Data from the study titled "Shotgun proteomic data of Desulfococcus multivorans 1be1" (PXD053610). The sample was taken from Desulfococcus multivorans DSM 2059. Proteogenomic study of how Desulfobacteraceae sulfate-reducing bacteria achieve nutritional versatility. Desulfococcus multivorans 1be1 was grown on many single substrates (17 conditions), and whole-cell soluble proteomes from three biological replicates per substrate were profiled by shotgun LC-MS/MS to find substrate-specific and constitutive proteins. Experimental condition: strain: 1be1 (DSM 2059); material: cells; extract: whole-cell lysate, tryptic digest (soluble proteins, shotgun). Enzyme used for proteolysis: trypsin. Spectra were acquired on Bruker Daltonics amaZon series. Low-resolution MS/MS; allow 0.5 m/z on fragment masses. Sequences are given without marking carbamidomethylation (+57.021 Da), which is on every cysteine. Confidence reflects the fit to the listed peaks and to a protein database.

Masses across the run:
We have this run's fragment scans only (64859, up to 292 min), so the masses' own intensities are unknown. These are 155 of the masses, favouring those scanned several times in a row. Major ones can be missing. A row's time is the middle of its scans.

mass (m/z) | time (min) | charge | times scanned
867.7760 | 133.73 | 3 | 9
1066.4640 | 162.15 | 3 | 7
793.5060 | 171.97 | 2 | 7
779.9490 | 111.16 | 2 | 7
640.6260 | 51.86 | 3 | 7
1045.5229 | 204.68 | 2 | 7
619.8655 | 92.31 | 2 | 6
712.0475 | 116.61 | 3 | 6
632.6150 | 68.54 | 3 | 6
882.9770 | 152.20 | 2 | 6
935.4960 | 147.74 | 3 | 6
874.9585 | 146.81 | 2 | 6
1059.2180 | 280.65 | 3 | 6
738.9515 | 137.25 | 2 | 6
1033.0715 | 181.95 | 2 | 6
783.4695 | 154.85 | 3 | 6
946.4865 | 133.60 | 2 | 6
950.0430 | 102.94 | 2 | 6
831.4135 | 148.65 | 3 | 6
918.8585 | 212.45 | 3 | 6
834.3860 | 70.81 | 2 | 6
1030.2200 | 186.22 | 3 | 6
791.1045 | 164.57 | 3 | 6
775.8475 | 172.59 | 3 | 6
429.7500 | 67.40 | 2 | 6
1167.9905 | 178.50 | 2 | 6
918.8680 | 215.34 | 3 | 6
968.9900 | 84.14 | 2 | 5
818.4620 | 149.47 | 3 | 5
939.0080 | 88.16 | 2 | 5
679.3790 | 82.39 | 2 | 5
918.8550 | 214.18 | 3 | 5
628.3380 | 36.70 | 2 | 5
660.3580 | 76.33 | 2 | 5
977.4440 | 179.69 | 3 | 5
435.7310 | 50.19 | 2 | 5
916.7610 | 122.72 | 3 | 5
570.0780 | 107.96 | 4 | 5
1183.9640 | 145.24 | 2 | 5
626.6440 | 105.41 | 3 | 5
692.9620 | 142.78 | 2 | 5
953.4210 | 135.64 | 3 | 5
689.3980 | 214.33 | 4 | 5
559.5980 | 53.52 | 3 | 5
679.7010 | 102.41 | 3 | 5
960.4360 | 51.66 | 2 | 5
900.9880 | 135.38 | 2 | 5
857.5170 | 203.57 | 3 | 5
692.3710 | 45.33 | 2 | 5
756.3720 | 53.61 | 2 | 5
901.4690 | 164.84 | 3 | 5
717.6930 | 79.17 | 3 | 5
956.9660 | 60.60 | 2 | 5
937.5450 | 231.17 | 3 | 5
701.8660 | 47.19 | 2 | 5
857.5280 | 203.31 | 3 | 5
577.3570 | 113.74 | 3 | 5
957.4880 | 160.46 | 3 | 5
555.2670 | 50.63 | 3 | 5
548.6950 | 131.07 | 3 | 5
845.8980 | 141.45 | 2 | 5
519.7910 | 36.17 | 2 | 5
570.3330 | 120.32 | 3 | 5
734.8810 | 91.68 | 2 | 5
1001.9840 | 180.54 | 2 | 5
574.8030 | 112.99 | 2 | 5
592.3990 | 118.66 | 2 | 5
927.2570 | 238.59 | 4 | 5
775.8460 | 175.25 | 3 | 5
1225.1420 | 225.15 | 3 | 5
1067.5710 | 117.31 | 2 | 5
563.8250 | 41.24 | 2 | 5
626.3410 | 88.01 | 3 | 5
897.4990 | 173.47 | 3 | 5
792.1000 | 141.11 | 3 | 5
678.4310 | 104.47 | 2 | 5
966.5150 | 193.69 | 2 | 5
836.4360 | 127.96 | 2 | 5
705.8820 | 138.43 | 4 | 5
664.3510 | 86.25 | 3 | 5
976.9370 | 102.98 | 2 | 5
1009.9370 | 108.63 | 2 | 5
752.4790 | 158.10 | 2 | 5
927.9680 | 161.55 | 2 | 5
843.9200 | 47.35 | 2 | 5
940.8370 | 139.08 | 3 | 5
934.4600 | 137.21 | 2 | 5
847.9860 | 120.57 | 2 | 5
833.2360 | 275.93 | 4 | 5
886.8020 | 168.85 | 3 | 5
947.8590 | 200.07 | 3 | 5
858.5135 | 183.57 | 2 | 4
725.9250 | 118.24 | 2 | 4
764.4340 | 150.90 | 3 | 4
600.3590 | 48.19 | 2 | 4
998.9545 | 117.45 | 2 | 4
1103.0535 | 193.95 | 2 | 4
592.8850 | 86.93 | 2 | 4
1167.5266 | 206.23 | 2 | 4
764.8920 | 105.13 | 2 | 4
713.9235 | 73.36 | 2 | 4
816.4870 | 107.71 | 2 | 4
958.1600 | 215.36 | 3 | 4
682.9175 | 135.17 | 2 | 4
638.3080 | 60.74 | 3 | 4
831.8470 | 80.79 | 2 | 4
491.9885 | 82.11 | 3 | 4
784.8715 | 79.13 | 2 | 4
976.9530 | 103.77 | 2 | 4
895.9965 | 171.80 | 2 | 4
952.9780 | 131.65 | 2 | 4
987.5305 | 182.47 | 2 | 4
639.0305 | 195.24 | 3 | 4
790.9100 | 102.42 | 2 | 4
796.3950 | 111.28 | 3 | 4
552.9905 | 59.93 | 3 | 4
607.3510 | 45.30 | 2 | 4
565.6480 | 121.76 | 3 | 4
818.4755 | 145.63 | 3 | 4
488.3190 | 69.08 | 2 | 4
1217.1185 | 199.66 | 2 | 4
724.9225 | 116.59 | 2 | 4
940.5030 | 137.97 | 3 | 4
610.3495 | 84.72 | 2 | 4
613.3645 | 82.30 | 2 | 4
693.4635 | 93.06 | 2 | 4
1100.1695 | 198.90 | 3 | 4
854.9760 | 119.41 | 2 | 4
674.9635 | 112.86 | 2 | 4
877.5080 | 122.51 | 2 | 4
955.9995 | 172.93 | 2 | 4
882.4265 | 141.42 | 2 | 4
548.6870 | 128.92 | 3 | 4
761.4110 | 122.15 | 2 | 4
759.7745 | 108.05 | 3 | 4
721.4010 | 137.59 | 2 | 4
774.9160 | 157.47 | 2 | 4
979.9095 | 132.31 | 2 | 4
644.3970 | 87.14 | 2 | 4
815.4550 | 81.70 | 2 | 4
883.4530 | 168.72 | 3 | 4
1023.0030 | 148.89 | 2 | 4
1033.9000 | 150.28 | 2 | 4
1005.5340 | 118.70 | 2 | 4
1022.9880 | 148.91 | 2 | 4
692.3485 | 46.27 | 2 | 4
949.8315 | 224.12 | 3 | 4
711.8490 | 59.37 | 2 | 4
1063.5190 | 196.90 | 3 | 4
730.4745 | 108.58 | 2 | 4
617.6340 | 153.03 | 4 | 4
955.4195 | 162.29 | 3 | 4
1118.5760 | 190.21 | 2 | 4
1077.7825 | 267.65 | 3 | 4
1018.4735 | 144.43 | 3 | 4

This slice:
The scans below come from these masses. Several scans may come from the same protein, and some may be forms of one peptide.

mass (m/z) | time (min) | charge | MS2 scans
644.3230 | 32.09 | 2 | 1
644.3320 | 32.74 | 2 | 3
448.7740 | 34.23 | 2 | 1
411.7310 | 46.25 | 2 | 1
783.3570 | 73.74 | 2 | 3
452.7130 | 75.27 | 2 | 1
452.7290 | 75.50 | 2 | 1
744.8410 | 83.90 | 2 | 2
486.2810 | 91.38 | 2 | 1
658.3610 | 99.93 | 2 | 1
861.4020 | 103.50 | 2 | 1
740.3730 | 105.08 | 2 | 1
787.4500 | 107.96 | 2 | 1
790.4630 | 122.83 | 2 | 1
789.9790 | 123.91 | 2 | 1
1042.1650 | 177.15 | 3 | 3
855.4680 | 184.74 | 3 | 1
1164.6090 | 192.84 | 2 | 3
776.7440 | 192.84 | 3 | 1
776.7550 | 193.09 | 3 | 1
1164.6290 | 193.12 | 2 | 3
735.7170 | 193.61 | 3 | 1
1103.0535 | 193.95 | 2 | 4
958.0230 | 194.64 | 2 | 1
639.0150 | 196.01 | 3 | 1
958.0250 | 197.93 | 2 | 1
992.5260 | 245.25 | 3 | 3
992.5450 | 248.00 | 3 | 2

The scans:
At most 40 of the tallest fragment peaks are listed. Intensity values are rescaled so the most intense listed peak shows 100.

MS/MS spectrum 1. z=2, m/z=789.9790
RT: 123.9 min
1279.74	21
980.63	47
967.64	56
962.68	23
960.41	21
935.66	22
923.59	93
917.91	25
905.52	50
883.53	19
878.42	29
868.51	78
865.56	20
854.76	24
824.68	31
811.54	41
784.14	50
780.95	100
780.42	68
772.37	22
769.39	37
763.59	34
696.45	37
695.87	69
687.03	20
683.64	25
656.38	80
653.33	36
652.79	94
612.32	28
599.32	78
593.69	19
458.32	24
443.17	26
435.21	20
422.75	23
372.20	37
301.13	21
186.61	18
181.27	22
Matched peaks:
780.95,p-H2O++
923.59,b9+
656.38,y8+
599.32,y7+
868.51,y10+
695.87,y15++
967.64,y11+
905.52,b9-H2O+
980.63,b10+
769.39,y9+
372.20,y4+
612.32,b6+
443.17,y5+
962.68,b10-H2O+
301.13,y3+
435.21,y10++
Likeliest peptide: TSPLNVVVIGGVAAGPK
Certainty: very high, 99%
Other candidates: nothing close

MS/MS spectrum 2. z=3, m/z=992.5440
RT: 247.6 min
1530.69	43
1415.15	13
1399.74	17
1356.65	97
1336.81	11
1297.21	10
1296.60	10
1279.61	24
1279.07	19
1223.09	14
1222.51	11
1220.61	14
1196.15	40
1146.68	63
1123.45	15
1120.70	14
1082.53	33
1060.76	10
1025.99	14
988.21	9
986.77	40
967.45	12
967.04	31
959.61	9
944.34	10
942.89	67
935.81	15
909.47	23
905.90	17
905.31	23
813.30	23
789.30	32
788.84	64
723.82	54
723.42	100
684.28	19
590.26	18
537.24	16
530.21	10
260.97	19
Matched peaks:
723.42,y14++
788.84,y15++
1146.68,y21++
1530.69,b14+
986.77,p-H2O+++
1196.15,y22++
1082.53,y20++
967.04,y18++
813.30,b8+
909.47,y17++
684.28,b7+
590.26,y6-H2O+ or y11++
1399.74,b13+
537.24,y5+
935.81,y26+++
1220.61,b23++
1415.15,b27++
1336.81,y25-H2O++
1296.60,y24++
944.34,b9+
Likeliest peptide: GLDVTVVEMVDQIMPGILDKDVATFAAK
Certainty: high, 90%
Other candidates: nothing close

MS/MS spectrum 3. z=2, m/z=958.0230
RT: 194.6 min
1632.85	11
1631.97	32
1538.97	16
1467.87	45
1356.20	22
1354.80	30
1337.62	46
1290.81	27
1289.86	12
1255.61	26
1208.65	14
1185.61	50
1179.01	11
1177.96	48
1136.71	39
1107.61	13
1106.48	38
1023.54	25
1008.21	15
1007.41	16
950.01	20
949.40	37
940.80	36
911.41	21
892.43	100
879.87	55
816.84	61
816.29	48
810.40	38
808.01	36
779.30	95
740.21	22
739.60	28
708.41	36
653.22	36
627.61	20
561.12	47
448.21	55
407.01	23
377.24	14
Matched peaks:
892.43,y8+
779.30,y7+
448.21,y4+
879.87,y16++
816.29,y15++
561.12,y5+
1467.87,b14+
1136.71,b11+
810.40,b8+
949.40,p-H2O++
708.41,y6+
1354.80,b13+
739.60,b7+
1023.54,b10+
1538.97,b15+
377.24,y3+
1289.86,y12+
Likeliest peptide: VGQPEDLANVIAFLASDR
Certainty: very high, 99%
Other candidates: nothing close

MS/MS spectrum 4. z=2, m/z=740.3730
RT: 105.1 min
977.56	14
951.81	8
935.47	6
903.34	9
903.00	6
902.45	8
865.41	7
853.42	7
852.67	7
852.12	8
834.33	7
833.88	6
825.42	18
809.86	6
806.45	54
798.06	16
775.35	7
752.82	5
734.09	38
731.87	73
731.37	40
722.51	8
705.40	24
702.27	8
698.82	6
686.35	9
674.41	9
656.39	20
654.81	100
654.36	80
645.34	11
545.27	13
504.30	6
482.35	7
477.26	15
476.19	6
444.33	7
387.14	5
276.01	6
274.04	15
Matched peaks:
654.81,y12++
806.45,y7+
731.37,p-H2O++
705.40,y6+
656.39,b7-H2O+
274.04,y2+
545.27,y5+
645.34,y12-H2O++
674.41,b7+
902.45,y8-NH3+
775.35,b8+
444.33,y4+
935.47,b9+
504.30,b5+
476.19,a5+
387.14,y3+
Likeliest peptide: ATPFSGITCTGIVR
Certainty: very high, 99%
Other candidates: nothing close

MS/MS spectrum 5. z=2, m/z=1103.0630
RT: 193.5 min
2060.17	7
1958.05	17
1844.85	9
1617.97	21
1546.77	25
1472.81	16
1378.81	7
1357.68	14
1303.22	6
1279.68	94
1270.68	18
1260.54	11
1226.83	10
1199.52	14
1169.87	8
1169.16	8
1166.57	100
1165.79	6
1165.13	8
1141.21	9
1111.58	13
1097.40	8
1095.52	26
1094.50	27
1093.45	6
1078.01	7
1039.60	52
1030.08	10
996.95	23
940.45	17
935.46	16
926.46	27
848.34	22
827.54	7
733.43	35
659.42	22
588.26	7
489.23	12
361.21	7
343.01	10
Matched peaks:
1166.57,y10+
1279.68,y11+
1039.60,b10+
733.43,y6+
926.46,b9+
1095.52,y9+
1546.77,y14+
996.95,y18++
848.34,y7+
659.42,b6+
1617.97,y15+
1270.68,b12+
940.45,y17++
1958.05,b18+
935.46,y8+
1472.81,b14+
1357.68,b13+
489.23,y4+
1844.85,b17+
361.21,y3+
827.54,b8+
1378.81,y12+
588.26,b5+
Likeliest peptide: IVIFDAPAVLACSDPFQLTK
Certainty: very high, 99%
Other candidates: nothing close

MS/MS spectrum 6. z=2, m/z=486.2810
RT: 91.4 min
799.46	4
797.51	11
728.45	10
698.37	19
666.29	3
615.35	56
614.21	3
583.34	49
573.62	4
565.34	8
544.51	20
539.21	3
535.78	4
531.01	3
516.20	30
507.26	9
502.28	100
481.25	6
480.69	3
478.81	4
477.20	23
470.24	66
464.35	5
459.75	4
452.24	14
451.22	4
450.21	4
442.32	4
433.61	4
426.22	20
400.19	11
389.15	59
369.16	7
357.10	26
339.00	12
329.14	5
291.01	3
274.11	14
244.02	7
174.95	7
Matched peaks:
502.28,y4+
470.24,b5+
389.15,y3+
615.35,y5+
583.34,b6+
357.10,b4+
477.20,p-H2O++
698.37,b7+
452.24,b5-H2O+
274.11,y2+
400.19,y7++
797.51,b8+
728.45,y6+
565.34,b6-H2O+
174.95,y1+
244.02,b3+
329.14,a4+
799.46,y7+
442.32,a5+
Likeliest peptide: GDALLLDVR
Certainty: very high, 99%
Other candidates: nothing close

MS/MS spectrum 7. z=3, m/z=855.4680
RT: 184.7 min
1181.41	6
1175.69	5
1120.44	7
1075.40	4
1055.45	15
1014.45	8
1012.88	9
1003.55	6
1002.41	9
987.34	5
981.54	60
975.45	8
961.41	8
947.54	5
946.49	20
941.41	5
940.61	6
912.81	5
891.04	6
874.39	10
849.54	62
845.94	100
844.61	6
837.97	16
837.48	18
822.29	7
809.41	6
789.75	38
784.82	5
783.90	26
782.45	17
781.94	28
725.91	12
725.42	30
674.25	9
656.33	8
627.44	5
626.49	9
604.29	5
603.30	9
Matched peaks:
845.94,y15++
849.54,p-H2O+++
981.54,y18++
789.75,y21+++
725.42,y13++
781.94,y14++
946.49,y17++
1055.45,y19++
874.39,b8+
603.30,b5+
1002.41,b9+
674.25,b6+
626.49,y6+
656.33,b6-H2O+
961.41,b17-NH3++ or b17-H2O++
975.45,y9+
1003.55,b9+ M+1
604.29,b5+ M+1
Likeliest peptide: TPQEFATVQLPYDVVHIPLGALR
Certainty: high, 90%
Other candidates: nothing close

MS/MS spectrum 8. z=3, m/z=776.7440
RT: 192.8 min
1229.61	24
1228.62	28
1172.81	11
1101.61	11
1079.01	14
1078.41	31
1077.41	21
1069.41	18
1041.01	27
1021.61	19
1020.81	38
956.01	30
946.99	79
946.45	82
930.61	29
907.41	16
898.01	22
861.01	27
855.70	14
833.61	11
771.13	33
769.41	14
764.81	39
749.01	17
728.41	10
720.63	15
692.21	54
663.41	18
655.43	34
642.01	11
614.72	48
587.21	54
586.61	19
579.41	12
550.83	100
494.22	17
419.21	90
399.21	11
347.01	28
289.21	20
Matched peaks:
550.83,y10++
419.21,y3+
946.45,y8+
692.21,b15++
614.72,b13++
1020.81,b21++
771.13,p-H2O+++
1228.62,b13+
1229.61,b13+ M+1
1077.41,b22++
586.61,y11++
663.41,b14++
579.41,b12++
833.61,y7+
728.41,y14++
Likeliest peptide: ELGGFGVNVNAVAPGLIETAMLR
Certainty: high, 90%
Other candidates: nothing close

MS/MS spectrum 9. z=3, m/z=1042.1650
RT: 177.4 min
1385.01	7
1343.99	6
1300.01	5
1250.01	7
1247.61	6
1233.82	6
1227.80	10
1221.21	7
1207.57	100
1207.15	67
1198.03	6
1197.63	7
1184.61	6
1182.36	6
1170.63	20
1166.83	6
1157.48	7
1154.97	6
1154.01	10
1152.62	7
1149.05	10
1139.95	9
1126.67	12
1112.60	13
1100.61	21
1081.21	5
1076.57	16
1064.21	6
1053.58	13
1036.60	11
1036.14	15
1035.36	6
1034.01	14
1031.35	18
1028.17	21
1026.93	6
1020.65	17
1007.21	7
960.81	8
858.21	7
Matched peaks:
1207.57,b26++
1100.61,b24++
1053.58,y9+
1227.80,b14+
1064.21,y20++
Likeliest peptide: NAIVTGGSQGIGTAASLMLAEEGANVCLTYR
Certainty: low, 60%
Other candidates: nothing close

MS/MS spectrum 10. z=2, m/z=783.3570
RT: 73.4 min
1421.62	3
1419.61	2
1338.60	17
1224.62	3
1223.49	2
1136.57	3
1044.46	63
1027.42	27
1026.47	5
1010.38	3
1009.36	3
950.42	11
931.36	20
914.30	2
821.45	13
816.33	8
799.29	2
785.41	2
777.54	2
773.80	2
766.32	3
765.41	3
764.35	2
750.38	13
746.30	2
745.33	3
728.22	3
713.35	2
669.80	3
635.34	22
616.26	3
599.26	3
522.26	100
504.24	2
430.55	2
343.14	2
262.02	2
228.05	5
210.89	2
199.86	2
Matched peaks:
522.26,y4+
1044.46,b10+
1027.42,b10-NH3+
635.34,y5+
931.36,b9+
1338.60,y12+
821.45,y7+
750.38,y6+
950.42,y8+
816.33,b8+
1026.47,b10-H2O+
228.05,b2+
669.80,y12++
616.26,b6+
1136.57,y10+
728.22,b7-NH3+
599.26,b6-NH3+
745.33,b7+
1223.49,y11+
914.30,b9-NH3+
262.02,y2+
1419.61,b13+
799.29,b8-NH3+
343.14,b3+
504.24,y4-H2O+
Likeliest peptide: NLDSGEEADLPYDK
Certainty: very high, 99%
Other candidates: nothing close

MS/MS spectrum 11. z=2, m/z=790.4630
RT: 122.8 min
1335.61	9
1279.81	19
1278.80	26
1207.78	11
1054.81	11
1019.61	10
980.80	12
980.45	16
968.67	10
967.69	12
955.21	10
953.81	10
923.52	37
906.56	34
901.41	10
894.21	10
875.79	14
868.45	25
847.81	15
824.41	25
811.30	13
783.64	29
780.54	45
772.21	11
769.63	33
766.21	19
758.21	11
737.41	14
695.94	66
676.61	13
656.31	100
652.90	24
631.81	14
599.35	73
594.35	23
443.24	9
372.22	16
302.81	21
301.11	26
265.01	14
Matched peaks:
656.31,y8+
599.35,y7+
695.94,y15++
780.54,p-H2O++
923.52,b9+
906.56,b9-NH3+
769.63,y9+
1278.80,b14+
301.11,y3+
868.45,y10+
594.35,b6-H2O+
1279.81,b14+ M+1
372.22,y4+
980.45,b10+
967.69,y11+
1207.78,b13+
1019.61,b11-H2O+
1335.61,b15+
443.24,y5+
Likeliest peptide: TSPLNVVVIGGVAAGPK selected as M+1
Certainty: very high, 99%
Other candidates: nothing close

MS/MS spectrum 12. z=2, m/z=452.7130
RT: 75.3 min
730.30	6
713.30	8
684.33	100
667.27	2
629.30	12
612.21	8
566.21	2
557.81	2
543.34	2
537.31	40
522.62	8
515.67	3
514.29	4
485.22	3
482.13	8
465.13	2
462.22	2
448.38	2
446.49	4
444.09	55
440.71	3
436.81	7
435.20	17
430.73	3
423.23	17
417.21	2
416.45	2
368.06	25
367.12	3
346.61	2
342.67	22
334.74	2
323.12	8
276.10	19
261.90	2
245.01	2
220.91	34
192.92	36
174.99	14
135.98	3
Matched peaks:
684.33,y5+
444.09,p-H2O++
537.31,y4+
192.92,a2+
220.91,b2+
368.06,b3+
342.67,y5++
276.10,y2+
423.23,y3+
174.99,y1+
629.30,b5+
482.13,b4+
713.30,b6-NH3+
612.21,b5-NH3+
730.30,b6+
135.98,immonium Y
465.13,b4-NH3+
667.27,y5-NH3+
Likeliest peptide: GYFNFTR
Certainty: very high, 98%
Other candidates: nothing close

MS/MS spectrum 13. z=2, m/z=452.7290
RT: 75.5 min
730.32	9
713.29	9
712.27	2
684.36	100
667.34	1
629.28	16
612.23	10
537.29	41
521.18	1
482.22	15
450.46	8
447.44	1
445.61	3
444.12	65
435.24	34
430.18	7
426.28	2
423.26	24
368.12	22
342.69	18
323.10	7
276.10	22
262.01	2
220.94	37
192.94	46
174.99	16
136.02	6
Same precursor as scan 12 and at about the same time. Recurring here: scan 12's b5+, b6+, y1+, y2+, y3+, y4+, y5+ and y5++.
Matched peaks:
684.36,y5+
444.12,p-H2O++
537.29,y4+
220.94,b2+
423.26,y3+
368.12,b3+
276.10,y2+
342.69,y5++
629.28,b5+
174.99,y1+
482.22,b4+
612.23,b5-NH3+
713.29,b6-NH3+
730.32,b6+
136.02,immonium Y
712.27,b6-H2O+
667.34,y5-NH3+
Likeliest peptide: GYFNFTR
Certainty: very high, 99%
Other candidates: nothing close

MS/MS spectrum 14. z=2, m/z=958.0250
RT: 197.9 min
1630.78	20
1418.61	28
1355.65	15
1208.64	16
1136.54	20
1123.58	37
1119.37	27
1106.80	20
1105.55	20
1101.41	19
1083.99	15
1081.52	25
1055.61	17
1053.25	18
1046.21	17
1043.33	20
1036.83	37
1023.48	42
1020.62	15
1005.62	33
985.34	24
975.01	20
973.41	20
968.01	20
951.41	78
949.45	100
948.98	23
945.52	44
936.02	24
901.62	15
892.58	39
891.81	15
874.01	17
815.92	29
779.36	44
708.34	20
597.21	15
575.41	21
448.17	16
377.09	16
Same precursor as scan 3, but 3 min later. The peaks in common include that scan's b10+, b11+, y3+, y4+, y6+, y7+, y8+ and y15++.
Matched peaks:
949.45,p-H2O++
779.36,y7+
1023.48,b10+
892.58,y8+
815.92,y15++
1105.55,y10+
1136.54,b11+
1630.78,y15+
708.34,y6+
377.09,y3+
448.17,y4+
Likeliest peptide: VGQPEDLANVIAFLASDR
Certainty: high, 90%
Other candidates: nothing close

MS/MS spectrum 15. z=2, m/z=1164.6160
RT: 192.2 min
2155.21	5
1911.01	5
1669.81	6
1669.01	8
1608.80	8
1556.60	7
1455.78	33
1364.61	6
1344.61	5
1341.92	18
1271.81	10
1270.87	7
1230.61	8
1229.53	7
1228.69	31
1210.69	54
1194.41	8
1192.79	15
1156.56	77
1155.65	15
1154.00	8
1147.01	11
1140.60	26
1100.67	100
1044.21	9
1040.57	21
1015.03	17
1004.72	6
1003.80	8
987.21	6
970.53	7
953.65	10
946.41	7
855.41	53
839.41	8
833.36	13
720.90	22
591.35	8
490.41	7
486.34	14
Same neutral mass as scan 8, in a different charge state. Shared peaks include scan 8's b13+, y7+ and y8+.
Matched peaks:
1100.67,y10+
1156.56,p-NH3++
1210.69,b13-H2O+
855.41,b9-H2O+
1455.78,y14+
1228.69,b13+
1140.60,b12-NH3+
1040.57,b11-H2O+
1341.92,y13+
1015.03,y20++
1155.65,p-H2O++
486.34,b5-H2O+
833.36,y7+
1003.80,y9+
1669.01,y16+
591.35,y5+
1608.80,b17+
970.53,b10-NH3+
1270.87,y12+
490.41,y4+
946.41,y8+
1229.53,b13+ M+1
1669.81,y16+ M+1
1364.61,b15-H2O+
1004.72,y9+ M+1
Likeliest peptide: ELGGFGVNVNAVAPGLIETAMLR
Certainty: very high, 99%
Other candidates: nothing close

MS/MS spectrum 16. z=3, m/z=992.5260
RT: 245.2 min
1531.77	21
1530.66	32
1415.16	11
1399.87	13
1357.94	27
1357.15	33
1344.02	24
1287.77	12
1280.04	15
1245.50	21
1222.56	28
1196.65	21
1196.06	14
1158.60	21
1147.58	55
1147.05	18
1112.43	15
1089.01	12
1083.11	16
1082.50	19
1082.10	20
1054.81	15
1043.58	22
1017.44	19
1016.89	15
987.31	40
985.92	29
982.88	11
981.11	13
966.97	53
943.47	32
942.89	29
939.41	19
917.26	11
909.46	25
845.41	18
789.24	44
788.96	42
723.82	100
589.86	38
The same precursor as scan 2, but 2 min earlier. Recurring here: scan 2's b27++, y14++, y15++, y17++, y18++, y20++, y21++ and y22++.
Matched peaks:
723.82,y14++
966.97,y18++
789.24,y15++
589.86,y11++
1530.66,b14+
909.46,y17++
1344.02,b25++
1043.58,b10+
1531.77,b14+ M+1
1158.60,b11+
1245.50,y23++
1082.10,y20++
1147.05,y21++
845.41,y16++
1016.89,y19++
1196.06,y22++
1399.87,b13+
1415.16,b27++
Likeliest peptide: GLDVTVVEMVDQIMPGILDKDVATFAAK
Certainty: high, 90%
Other candidates: nothing close

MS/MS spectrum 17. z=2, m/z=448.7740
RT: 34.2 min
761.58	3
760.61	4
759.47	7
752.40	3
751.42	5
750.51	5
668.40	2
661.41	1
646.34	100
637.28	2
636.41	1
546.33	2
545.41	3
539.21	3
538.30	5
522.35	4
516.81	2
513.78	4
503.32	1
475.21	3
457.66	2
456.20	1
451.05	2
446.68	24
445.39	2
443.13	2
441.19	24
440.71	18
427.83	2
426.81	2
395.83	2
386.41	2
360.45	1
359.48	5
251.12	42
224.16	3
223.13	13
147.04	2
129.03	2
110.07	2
Matched peaks:
646.34,y6+
251.12,b2+
440.71,p-NH3++
223.13,a2+
759.47,y7+
359.48,y3+
750.51,b7+
538.30,b5+
760.61,y7+ M+1
545.41,y5+
129.03,y1-H2O+
360.45,y3+ M+1
Likeliest peptide: HITGEVIK
Certainty: very high, 99%
Other candidates: nothing close

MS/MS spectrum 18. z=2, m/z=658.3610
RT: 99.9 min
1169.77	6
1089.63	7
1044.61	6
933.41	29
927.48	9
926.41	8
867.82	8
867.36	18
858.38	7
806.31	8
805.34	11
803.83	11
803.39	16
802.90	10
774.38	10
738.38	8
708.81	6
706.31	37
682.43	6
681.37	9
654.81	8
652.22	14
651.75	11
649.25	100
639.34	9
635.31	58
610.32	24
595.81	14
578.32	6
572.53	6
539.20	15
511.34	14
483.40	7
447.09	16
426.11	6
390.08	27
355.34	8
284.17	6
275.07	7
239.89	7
Matched peaks:
649.25,p-H2O++
635.31,y7+
706.31,y8+
933.41,y10+
390.08,y4+
610.32,b6+
447.09,y5+
511.34,b5+
805.34,y9+
681.37,b7+
355.34,a4+
738.38,b8+
926.41,b10+
1089.63,y12+
275.07,y3+
483.40,a5+
578.32,y6+
284.17,b3+
Likeliest peptide: LLGVQVAGMGN(+0.98)GAK
Certainty: high, 95%
Other candidates: nothing close

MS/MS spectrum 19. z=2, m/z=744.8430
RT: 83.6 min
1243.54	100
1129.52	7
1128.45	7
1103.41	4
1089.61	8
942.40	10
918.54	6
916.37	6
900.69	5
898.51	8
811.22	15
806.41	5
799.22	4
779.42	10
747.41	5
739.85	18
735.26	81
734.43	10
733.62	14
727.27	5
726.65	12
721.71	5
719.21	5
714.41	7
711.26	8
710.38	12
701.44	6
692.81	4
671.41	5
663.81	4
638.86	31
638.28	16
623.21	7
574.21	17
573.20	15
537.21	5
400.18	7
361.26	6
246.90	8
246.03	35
Matched peaks:
1243.54,b10+
246.03,y2+
638.28,y10++
811.22,y7+
573.20,y5+
710.38,y6+
779.42,b6+
942.40,y8+
898.51,b7-H2O+
1089.61,y9+
400.18,b3+
1128.45,b9+
361.26,y3+
916.37,b7+
Likeliest peptide: NVWFMTHPDDAR
Certainty: very high, 99%
Other candidates: nothing close

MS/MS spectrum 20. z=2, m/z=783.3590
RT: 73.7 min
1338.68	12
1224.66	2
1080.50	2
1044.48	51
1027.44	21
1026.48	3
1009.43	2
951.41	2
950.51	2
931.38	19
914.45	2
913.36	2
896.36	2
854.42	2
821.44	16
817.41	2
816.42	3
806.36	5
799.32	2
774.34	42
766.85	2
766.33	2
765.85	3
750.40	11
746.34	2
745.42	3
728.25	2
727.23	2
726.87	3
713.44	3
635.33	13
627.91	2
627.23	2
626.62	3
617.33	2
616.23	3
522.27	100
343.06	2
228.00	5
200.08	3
Same precursor as scan 10 and at about the same time. Shared peaks include that scan's b9+, b10+, y4+, y5+, y6+, y7+, y8+ and y12+.
Matched peaks:
522.27,y4+
1044.48,b10+
774.34,p-H2O++
1027.44,b10-NH3+
931.38,b9+
821.44,y7+
635.33,y5+
1338.68,y12+
750.40,y6+
816.42,b8+
1026.48,b10-H2O+
745.42,b7+
200.08,a2+
616.23,b6+
950.51,y8+
914.45,b9-NH3+
728.25,b7-NH3+
727.23,b7-H2O+
913.36,b9-H2O+
746.34,b7+ M+1
817.41,b8+ M+1
799.32,b8-NH3+
Likeliest peptide: NLDSGEEADLPYDK
Certainty: very high, 99%
Other candidates: nothing close

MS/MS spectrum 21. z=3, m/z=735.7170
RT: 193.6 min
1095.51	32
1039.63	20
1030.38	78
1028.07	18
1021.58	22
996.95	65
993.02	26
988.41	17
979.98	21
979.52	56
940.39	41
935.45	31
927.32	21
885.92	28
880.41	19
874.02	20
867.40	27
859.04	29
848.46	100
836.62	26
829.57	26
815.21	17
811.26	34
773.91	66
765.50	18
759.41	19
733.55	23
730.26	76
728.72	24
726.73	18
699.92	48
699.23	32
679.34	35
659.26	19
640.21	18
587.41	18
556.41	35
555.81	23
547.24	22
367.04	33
The same neutral mass as scan 5, in a different charge state and at about the same time. The peaks in common include scan 5's b6+, b10+, y6+, y7+, y8+, y9+, y17++ and y18++.
Matched peaks:
848.46,y7+
1030.38,b19++
773.91,y14++
996.95,y18++
979.52,b18++
940.39,y17++
679.34,b13++
1095.51,y9+
935.45,y8+
859.04,b16++
867.40,y16++
555.81,b11++
733.55,y6+
1039.63,b10+
659.26,b6+
640.21,y11++
Likeliest peptide: IVIFDAPAVLACSDPFQLTK
Certainty: very high, 99%
Other candidates: nothing close

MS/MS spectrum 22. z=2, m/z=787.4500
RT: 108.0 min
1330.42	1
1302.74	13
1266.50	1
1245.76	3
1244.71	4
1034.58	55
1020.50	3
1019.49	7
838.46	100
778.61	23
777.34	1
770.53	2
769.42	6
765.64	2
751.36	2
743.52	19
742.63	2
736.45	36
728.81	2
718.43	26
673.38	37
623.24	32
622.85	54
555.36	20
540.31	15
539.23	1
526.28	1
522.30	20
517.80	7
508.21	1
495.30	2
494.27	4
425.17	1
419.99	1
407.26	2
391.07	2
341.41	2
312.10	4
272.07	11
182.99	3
Matched peaks:
838.46,y8+
1034.58,y10+
622.85,y12++
673.38,y13++
736.45,b7+
718.43,b7-H2O+
778.61,p-H2O++
522.30,b5-H2O+
555.36,y5+
540.31,b5+
1302.74,b13+
272.07,y2+
1019.49,b10+
517.80,y10++
1244.71,y12+
312.10,b3-H2O+
1020.50,b10+ M+1
1245.76,y12+ M+1
Likeliest peptide: EVTPIPVPGEPSVPR
Certainty: high, 90%
Other candidates: nothing close

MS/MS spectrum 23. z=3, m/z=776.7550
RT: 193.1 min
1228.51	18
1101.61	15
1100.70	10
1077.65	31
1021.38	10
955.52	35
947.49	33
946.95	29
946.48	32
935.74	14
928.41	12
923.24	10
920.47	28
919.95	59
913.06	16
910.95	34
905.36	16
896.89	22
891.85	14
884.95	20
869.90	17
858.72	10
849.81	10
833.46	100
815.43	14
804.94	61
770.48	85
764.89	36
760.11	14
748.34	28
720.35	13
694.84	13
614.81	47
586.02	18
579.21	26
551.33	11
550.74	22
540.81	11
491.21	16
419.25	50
The same neutral mass as scan 15, at another charge. The peaks in common include scan 15's b13+, y7+, y8+ and y10+.
Matched peaks:
833.46,y7+
804.94,b17++
919.95,b19++
419.25,y3+
614.81,b13++
955.52,b20++
910.95,b19-H2O++
946.48,y8+
1077.65,b22++
748.34,b16++
579.21,b12++
550.74,y10++
884.95,y17++
1228.51,b13+
869.90,b18++
913.06,y18++
815.43,y7-H2O+
720.35,y6+
1100.70,y10+
1021.38,b21++
Likeliest peptide: ELGGFGVNVNAVAPGLIETAMLR
Certainty: high, 90%
Other candidates: nothing close

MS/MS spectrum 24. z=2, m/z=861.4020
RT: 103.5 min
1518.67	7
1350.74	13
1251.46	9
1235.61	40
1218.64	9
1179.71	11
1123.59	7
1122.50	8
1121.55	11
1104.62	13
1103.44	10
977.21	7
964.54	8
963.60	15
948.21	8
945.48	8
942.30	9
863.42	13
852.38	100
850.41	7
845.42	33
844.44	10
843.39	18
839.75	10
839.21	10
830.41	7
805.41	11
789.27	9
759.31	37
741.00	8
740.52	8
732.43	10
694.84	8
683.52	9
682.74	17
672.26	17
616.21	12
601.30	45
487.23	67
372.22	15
Matched peaks:
852.38,p-H2O++
487.23,y5+
601.30,y6+
1235.61,b12+
759.31,y8+
845.42,b8-NH3+
843.39,y9-NH3+
672.26,y7+
372.22,y4-H2O+
963.60,b9+
1104.62,y11+
1121.55,b11+
1103.44,b11-H2O+
732.43,b7-NH3+
1218.64,b12-NH3+
1251.46,y12+
964.54,b9+ M+1
741.00,y14++
1122.50,b11+ M+1
945.48,b9-H2O+
1518.67,b15+
Likeliest peptide: LGANDFMITSANPGEGK
Certainty: very high, 99%
Other candidates: nothing close

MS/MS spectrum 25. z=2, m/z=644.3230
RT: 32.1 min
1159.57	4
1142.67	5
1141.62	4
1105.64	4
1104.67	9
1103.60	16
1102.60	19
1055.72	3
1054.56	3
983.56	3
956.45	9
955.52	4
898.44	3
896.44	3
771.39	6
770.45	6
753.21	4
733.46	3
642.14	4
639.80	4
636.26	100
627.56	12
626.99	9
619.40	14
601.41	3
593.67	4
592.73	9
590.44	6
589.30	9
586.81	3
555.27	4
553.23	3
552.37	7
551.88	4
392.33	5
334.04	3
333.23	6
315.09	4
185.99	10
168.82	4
Matched peaks:
636.26,p-NH3++
1102.60,y10+
1103.60,y10+ M+1
619.40,b6+
770.45,y7+
333.23,b3+
392.33,y4+
555.27,y5+
551.88,y10++
1141.62,b11+
983.56,b9+
896.44,b8+
601.41,b6-H2O+
1054.56,b10+
898.44,y8+
733.46,b7+
Likeliest peptide: GKFGQTNYSASK
Certainty: very high, 99%
Other candidates: nothing close

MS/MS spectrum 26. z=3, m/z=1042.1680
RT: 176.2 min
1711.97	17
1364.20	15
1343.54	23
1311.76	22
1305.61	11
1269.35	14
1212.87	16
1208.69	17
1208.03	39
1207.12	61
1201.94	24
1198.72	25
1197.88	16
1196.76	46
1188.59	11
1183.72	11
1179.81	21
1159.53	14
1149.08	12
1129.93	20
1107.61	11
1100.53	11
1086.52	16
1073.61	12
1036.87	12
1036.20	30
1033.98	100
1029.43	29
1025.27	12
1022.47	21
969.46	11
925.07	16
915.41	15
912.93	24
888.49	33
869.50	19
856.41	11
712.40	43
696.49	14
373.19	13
Matched peaks:
1207.12,b26++
712.40,y5+
1343.54,b28++
1311.76,y11+
1364.20,y27++
1100.53,b24++
Likeliest peptide: NAIVTGGSQGIGTAASLMLAEEGANVCLTYR
Certainty: low, 60%
Other candidates: nothing close

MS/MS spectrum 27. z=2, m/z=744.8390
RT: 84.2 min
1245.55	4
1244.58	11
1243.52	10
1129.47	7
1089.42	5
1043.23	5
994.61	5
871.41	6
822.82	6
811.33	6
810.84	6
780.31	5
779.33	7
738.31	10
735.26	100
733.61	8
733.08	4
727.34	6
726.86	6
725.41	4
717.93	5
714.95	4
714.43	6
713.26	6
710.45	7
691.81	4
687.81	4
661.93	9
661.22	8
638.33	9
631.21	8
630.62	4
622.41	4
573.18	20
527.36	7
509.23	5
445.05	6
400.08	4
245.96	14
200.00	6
The same precursor as scan 19. The peaks in common include scan 19's b3+, b6+, b10+, y2+, y5+, y7+, y9+ and y10++.
Matched peaks:
573.18,y5+
245.96,y2+
1243.52,b10+
638.33,y10++
661.22,b5-NH3+
779.33,b6+
811.33,y7+
1089.42,y9+
687.81,y11++
400.08,b3+
Likeliest peptide: NVWFMTHPDDAR
Certainty: very high, 99%
Other candidates: nothing close

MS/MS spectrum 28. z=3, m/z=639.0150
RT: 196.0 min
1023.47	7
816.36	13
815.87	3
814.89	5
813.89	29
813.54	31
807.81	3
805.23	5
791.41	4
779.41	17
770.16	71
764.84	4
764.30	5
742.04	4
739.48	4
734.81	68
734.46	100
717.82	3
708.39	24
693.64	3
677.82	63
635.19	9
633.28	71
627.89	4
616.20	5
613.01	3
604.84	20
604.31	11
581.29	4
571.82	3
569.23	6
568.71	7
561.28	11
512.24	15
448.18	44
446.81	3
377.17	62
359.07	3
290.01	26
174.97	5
The same neutral mass as scan 3, at another charge. The peaks in common include scan 3's b7+, b10+, y3+, y4+, y5+, y6+, y7+ and y15++.
Matched peaks:
734.46,b14++
633.28,p-H2O+++
770.16,b15++
677.82,b13++
377.17,y3+
448.18,y4+
813.54,b16++
290.01,y2+
708.39,y6+
779.41,y7+
512.24,b10++
816.36,y15++
561.28,y5+
604.31,b12++
568.71,b11++
1023.47,b10+
174.97,y1+
739.48,b7+
359.07,y3-H2O+
446.81,y8++
Likeliest peptide: VGQPEDLANVIAFLASDR
Certainty: very high, 99%
Other candidates: nothing close

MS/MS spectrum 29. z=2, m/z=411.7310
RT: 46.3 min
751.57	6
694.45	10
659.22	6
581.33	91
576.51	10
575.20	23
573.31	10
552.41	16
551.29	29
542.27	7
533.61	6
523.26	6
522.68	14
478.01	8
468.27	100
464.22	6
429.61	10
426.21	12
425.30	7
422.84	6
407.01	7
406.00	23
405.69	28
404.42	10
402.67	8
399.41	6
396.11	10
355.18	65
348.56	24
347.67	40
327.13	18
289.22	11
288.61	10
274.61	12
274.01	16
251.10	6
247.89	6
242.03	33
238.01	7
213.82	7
Matched peaks:
468.27,y4+
581.33,y5+
355.18,b4+
347.67,y6++
242.03,b3+
575.20,b6+
694.45,y6+
402.67,p-H2O++
751.57,y7+
Likeliest peptide: AGIIGYTK
Certainty: high, 85%
Other candidates: nothing close

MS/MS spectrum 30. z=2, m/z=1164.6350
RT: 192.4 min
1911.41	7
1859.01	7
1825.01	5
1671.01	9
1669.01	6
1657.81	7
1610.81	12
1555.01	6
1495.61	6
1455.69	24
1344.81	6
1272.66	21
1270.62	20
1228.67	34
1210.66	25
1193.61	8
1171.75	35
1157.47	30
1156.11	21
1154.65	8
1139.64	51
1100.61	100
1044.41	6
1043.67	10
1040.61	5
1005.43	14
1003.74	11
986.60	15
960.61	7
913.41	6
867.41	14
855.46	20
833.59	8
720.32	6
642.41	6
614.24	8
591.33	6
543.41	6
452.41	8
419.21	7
Same neutral mass as scan 23, in a different charge state. Shared peaks include that scan's b13+, y3+, y6+, y7+, y10+ and y18++.
Matched peaks:
1100.61,y10+
1139.64,b12-H2O+
1171.75,y11+
1228.67,b13+
1157.47,b12+
1210.66,b13-H2O+
1455.69,y14+
855.46,b9-H2O+
1270.62,y12+
986.60,y9-NH3+ or y19++
1003.74,y9+
1043.67,y21++
1154.65,y11-NH3+
833.59,y7+
419.21,y3+
1495.61,b16+
913.41,y18++
720.32,y6+
543.41,b6-H2O+
591.33,y5+
1555.01,y15+
642.41,b7-H2O+
1669.01,y16+
1040.61,b11-H2O+
1825.01,y18+
Likeliest peptide: ELGGFGVNVNAVAPGLIETAMLR
Certainty: very high, 99%
Other candidates: nothing close

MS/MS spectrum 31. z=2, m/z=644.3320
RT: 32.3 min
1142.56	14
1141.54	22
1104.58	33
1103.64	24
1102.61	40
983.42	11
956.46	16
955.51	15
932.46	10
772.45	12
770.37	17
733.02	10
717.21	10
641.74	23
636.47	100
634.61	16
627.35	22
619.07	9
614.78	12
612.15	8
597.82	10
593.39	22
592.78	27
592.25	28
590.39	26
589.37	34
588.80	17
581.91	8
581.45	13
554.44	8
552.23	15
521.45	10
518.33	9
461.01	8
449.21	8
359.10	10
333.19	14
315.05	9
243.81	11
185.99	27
The same precursor as scan 25 and at about the same time. The peaks in common include scan 25's b3+, b9+, b11+, y7+, y10+ and y10++.
Matched peaks:
1102.61,y10+
185.99,b2+
1103.64,y10+ M+1
1141.54,b11+
770.37,y7+
955.51,y9+
552.23,y10++
333.19,b3+
1142.56,b11+ M+1
983.42,b9+
518.33,b5+
Likeliest peptide: GKFGQTNYSASK
Certainty: very high, 99%
Other candidates: nothing close

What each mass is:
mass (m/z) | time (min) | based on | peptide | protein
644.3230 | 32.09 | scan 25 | GKFGQTNYSASK | Short-chain dehydrogenase/reductase SDR (S7U7A0)
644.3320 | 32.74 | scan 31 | GKFGQTNYSASK | Short-chain dehydrogenase/reductase SDR (S7U7A0)
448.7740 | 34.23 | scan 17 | HITGEVIK | Short-chain dehydrogenase/reductase SDR (S7U7A0)
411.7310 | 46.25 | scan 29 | AGIIGYTK | Short-chain dehydrogenase/reductase SDR (S7U7A0)
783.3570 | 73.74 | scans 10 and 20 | NLDSGEEADLPYDK | FAD-dependent pyridine nucleotide-disulfide oxidoreductase (S7V3F7)
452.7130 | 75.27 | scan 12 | GYFNFTR | Short-chain dehydrogenase/reductase SDR (S7U7A0)
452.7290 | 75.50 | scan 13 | GYFNFTR | Short-chain dehydrogenase/reductase SDR (S7U7A0)
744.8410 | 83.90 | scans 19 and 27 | NVWFMTHPDDAR | FAD-dependent pyridine nucleotide-disulfide oxidoreductase (S7V3F7)
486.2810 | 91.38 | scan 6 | GDALLLDVR | FAD-dependent pyridine nucleotide-disulfide oxidoreductase (S7V3F7)
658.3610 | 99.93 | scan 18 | LLGVQVAGMGN(+0.98)GAK | FAD-dependent pyridine nucleotide-disulfide oxidoreductase (S7V3F7)
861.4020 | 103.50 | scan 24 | LGANDFMITSANPGEGK | AAA domain containing protein (S7TGS1)
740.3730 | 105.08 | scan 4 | ATPFSGITCTGIVR | FAD-dependent pyridine nucleotide-disulfide oxidoreductase (S7V3F7)
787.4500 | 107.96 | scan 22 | EVTPIPVPGEPSVPR | AAA domain containing protein (S7TGS1)
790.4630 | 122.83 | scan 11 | TSPLNVVVIGGVAAGPK selected as M+1 | FAD-dependent pyridine nucleotide-disulfide oxidoreductase (S7V3F7)
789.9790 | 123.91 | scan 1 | TSPLNVVVIGGVAAGPK | FAD-dependent pyridine nucleotide-disulfide oxidoreductase (S7V3F7)
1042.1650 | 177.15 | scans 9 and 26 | NAIVTGGSQGIGTAASLMLAEEGANVCLTYR (uncertain) | Short-chain dehydrogenase/reductase SDR (S7U7A0), if the peptide is right
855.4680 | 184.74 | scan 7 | TPQEFATVQLPYDVVHIPLGALR | FAD-dependent pyridine nucleotide-disulfide oxidoreductase (S7V3F7)
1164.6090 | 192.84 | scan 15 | ELGGFGVNVNAVAPGLIETAMLR | Short-chain dehydrogenase/reductase SDR (S7U7A0)
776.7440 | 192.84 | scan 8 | ELGGFGVNVNAVAPGLIETAMLR | Short-chain dehydrogenase/reductase SDR (S7U7A0)
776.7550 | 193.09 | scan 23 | ELGGFGVNVNAVAPGLIETAMLR | Short-chain dehydrogenase/reductase SDR (S7U7A0)
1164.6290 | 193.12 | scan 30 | ELGGFGVNVNAVAPGLIETAMLR | Short-chain dehydrogenase/reductase SDR (S7U7A0)
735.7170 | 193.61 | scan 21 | IVIFDAPAVLACSDPFQLTK | AAA domain containing protein (S7TGS1)
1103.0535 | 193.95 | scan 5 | IVIFDAPAVLACSDPFQLTK | AAA domain containing protein (S7TGS1)
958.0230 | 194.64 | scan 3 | VGQPEDLANVIAFLASDR | Short-chain dehydrogenase/reductase SDR (S7U7A0)
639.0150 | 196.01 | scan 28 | VGQPEDLANVIAFLASDR | Short-chain dehydrogenase/reductase SDR (S7U7A0)
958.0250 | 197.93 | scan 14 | VGQPEDLANVIAFLASDR | Short-chain dehydrogenase/reductase SDR (S7U7A0)
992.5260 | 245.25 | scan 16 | GLDVTVVEMVDQIMPGILDKDVATFAAK | FAD-dependent pyridine nucleotide-disulfide oxidoreductase (S7V3F7)
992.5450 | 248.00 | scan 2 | GLDVTVVEMVDQIMPGILDKDVATFAAK | FAD-dependent pyridine nucleotide-disulfide oxidoreductase (S7V3F7)

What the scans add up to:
- Scans 1, 2, 4, 6, 7, 10, 11, 16, 18, 19, 20 and 27: 8 peptides of FAD-dependent pyridine nucleotide-disulfide oxidoreductase (dsmv_2697, S7V3F7). These scans cover residues 2-18, 104-117, 138-149, 183-210, 331-344, 400-413 and 479-510 of its 565 residues.
- Scans 3, 8, 12, 13, 14, 15, 17, 23, 25, 28, 29, 30 and 31: 6 peptides of Short-chain dehydrogenase/reductase SDR (dsmv_3736, S7U7A0). These scans cover residues 117-123, 148-167, 172-194, 215-232 and 235-242 of its 249 residues. Scans 9 and 26 may belong here too.
- Scans 5, 21, 22 and 24: 3 peptides of AAA domain containing protein (dsmv_0701, S7TGS1). These scans cover residues 27-41, 93-109 and 216-235 of its 277 residues.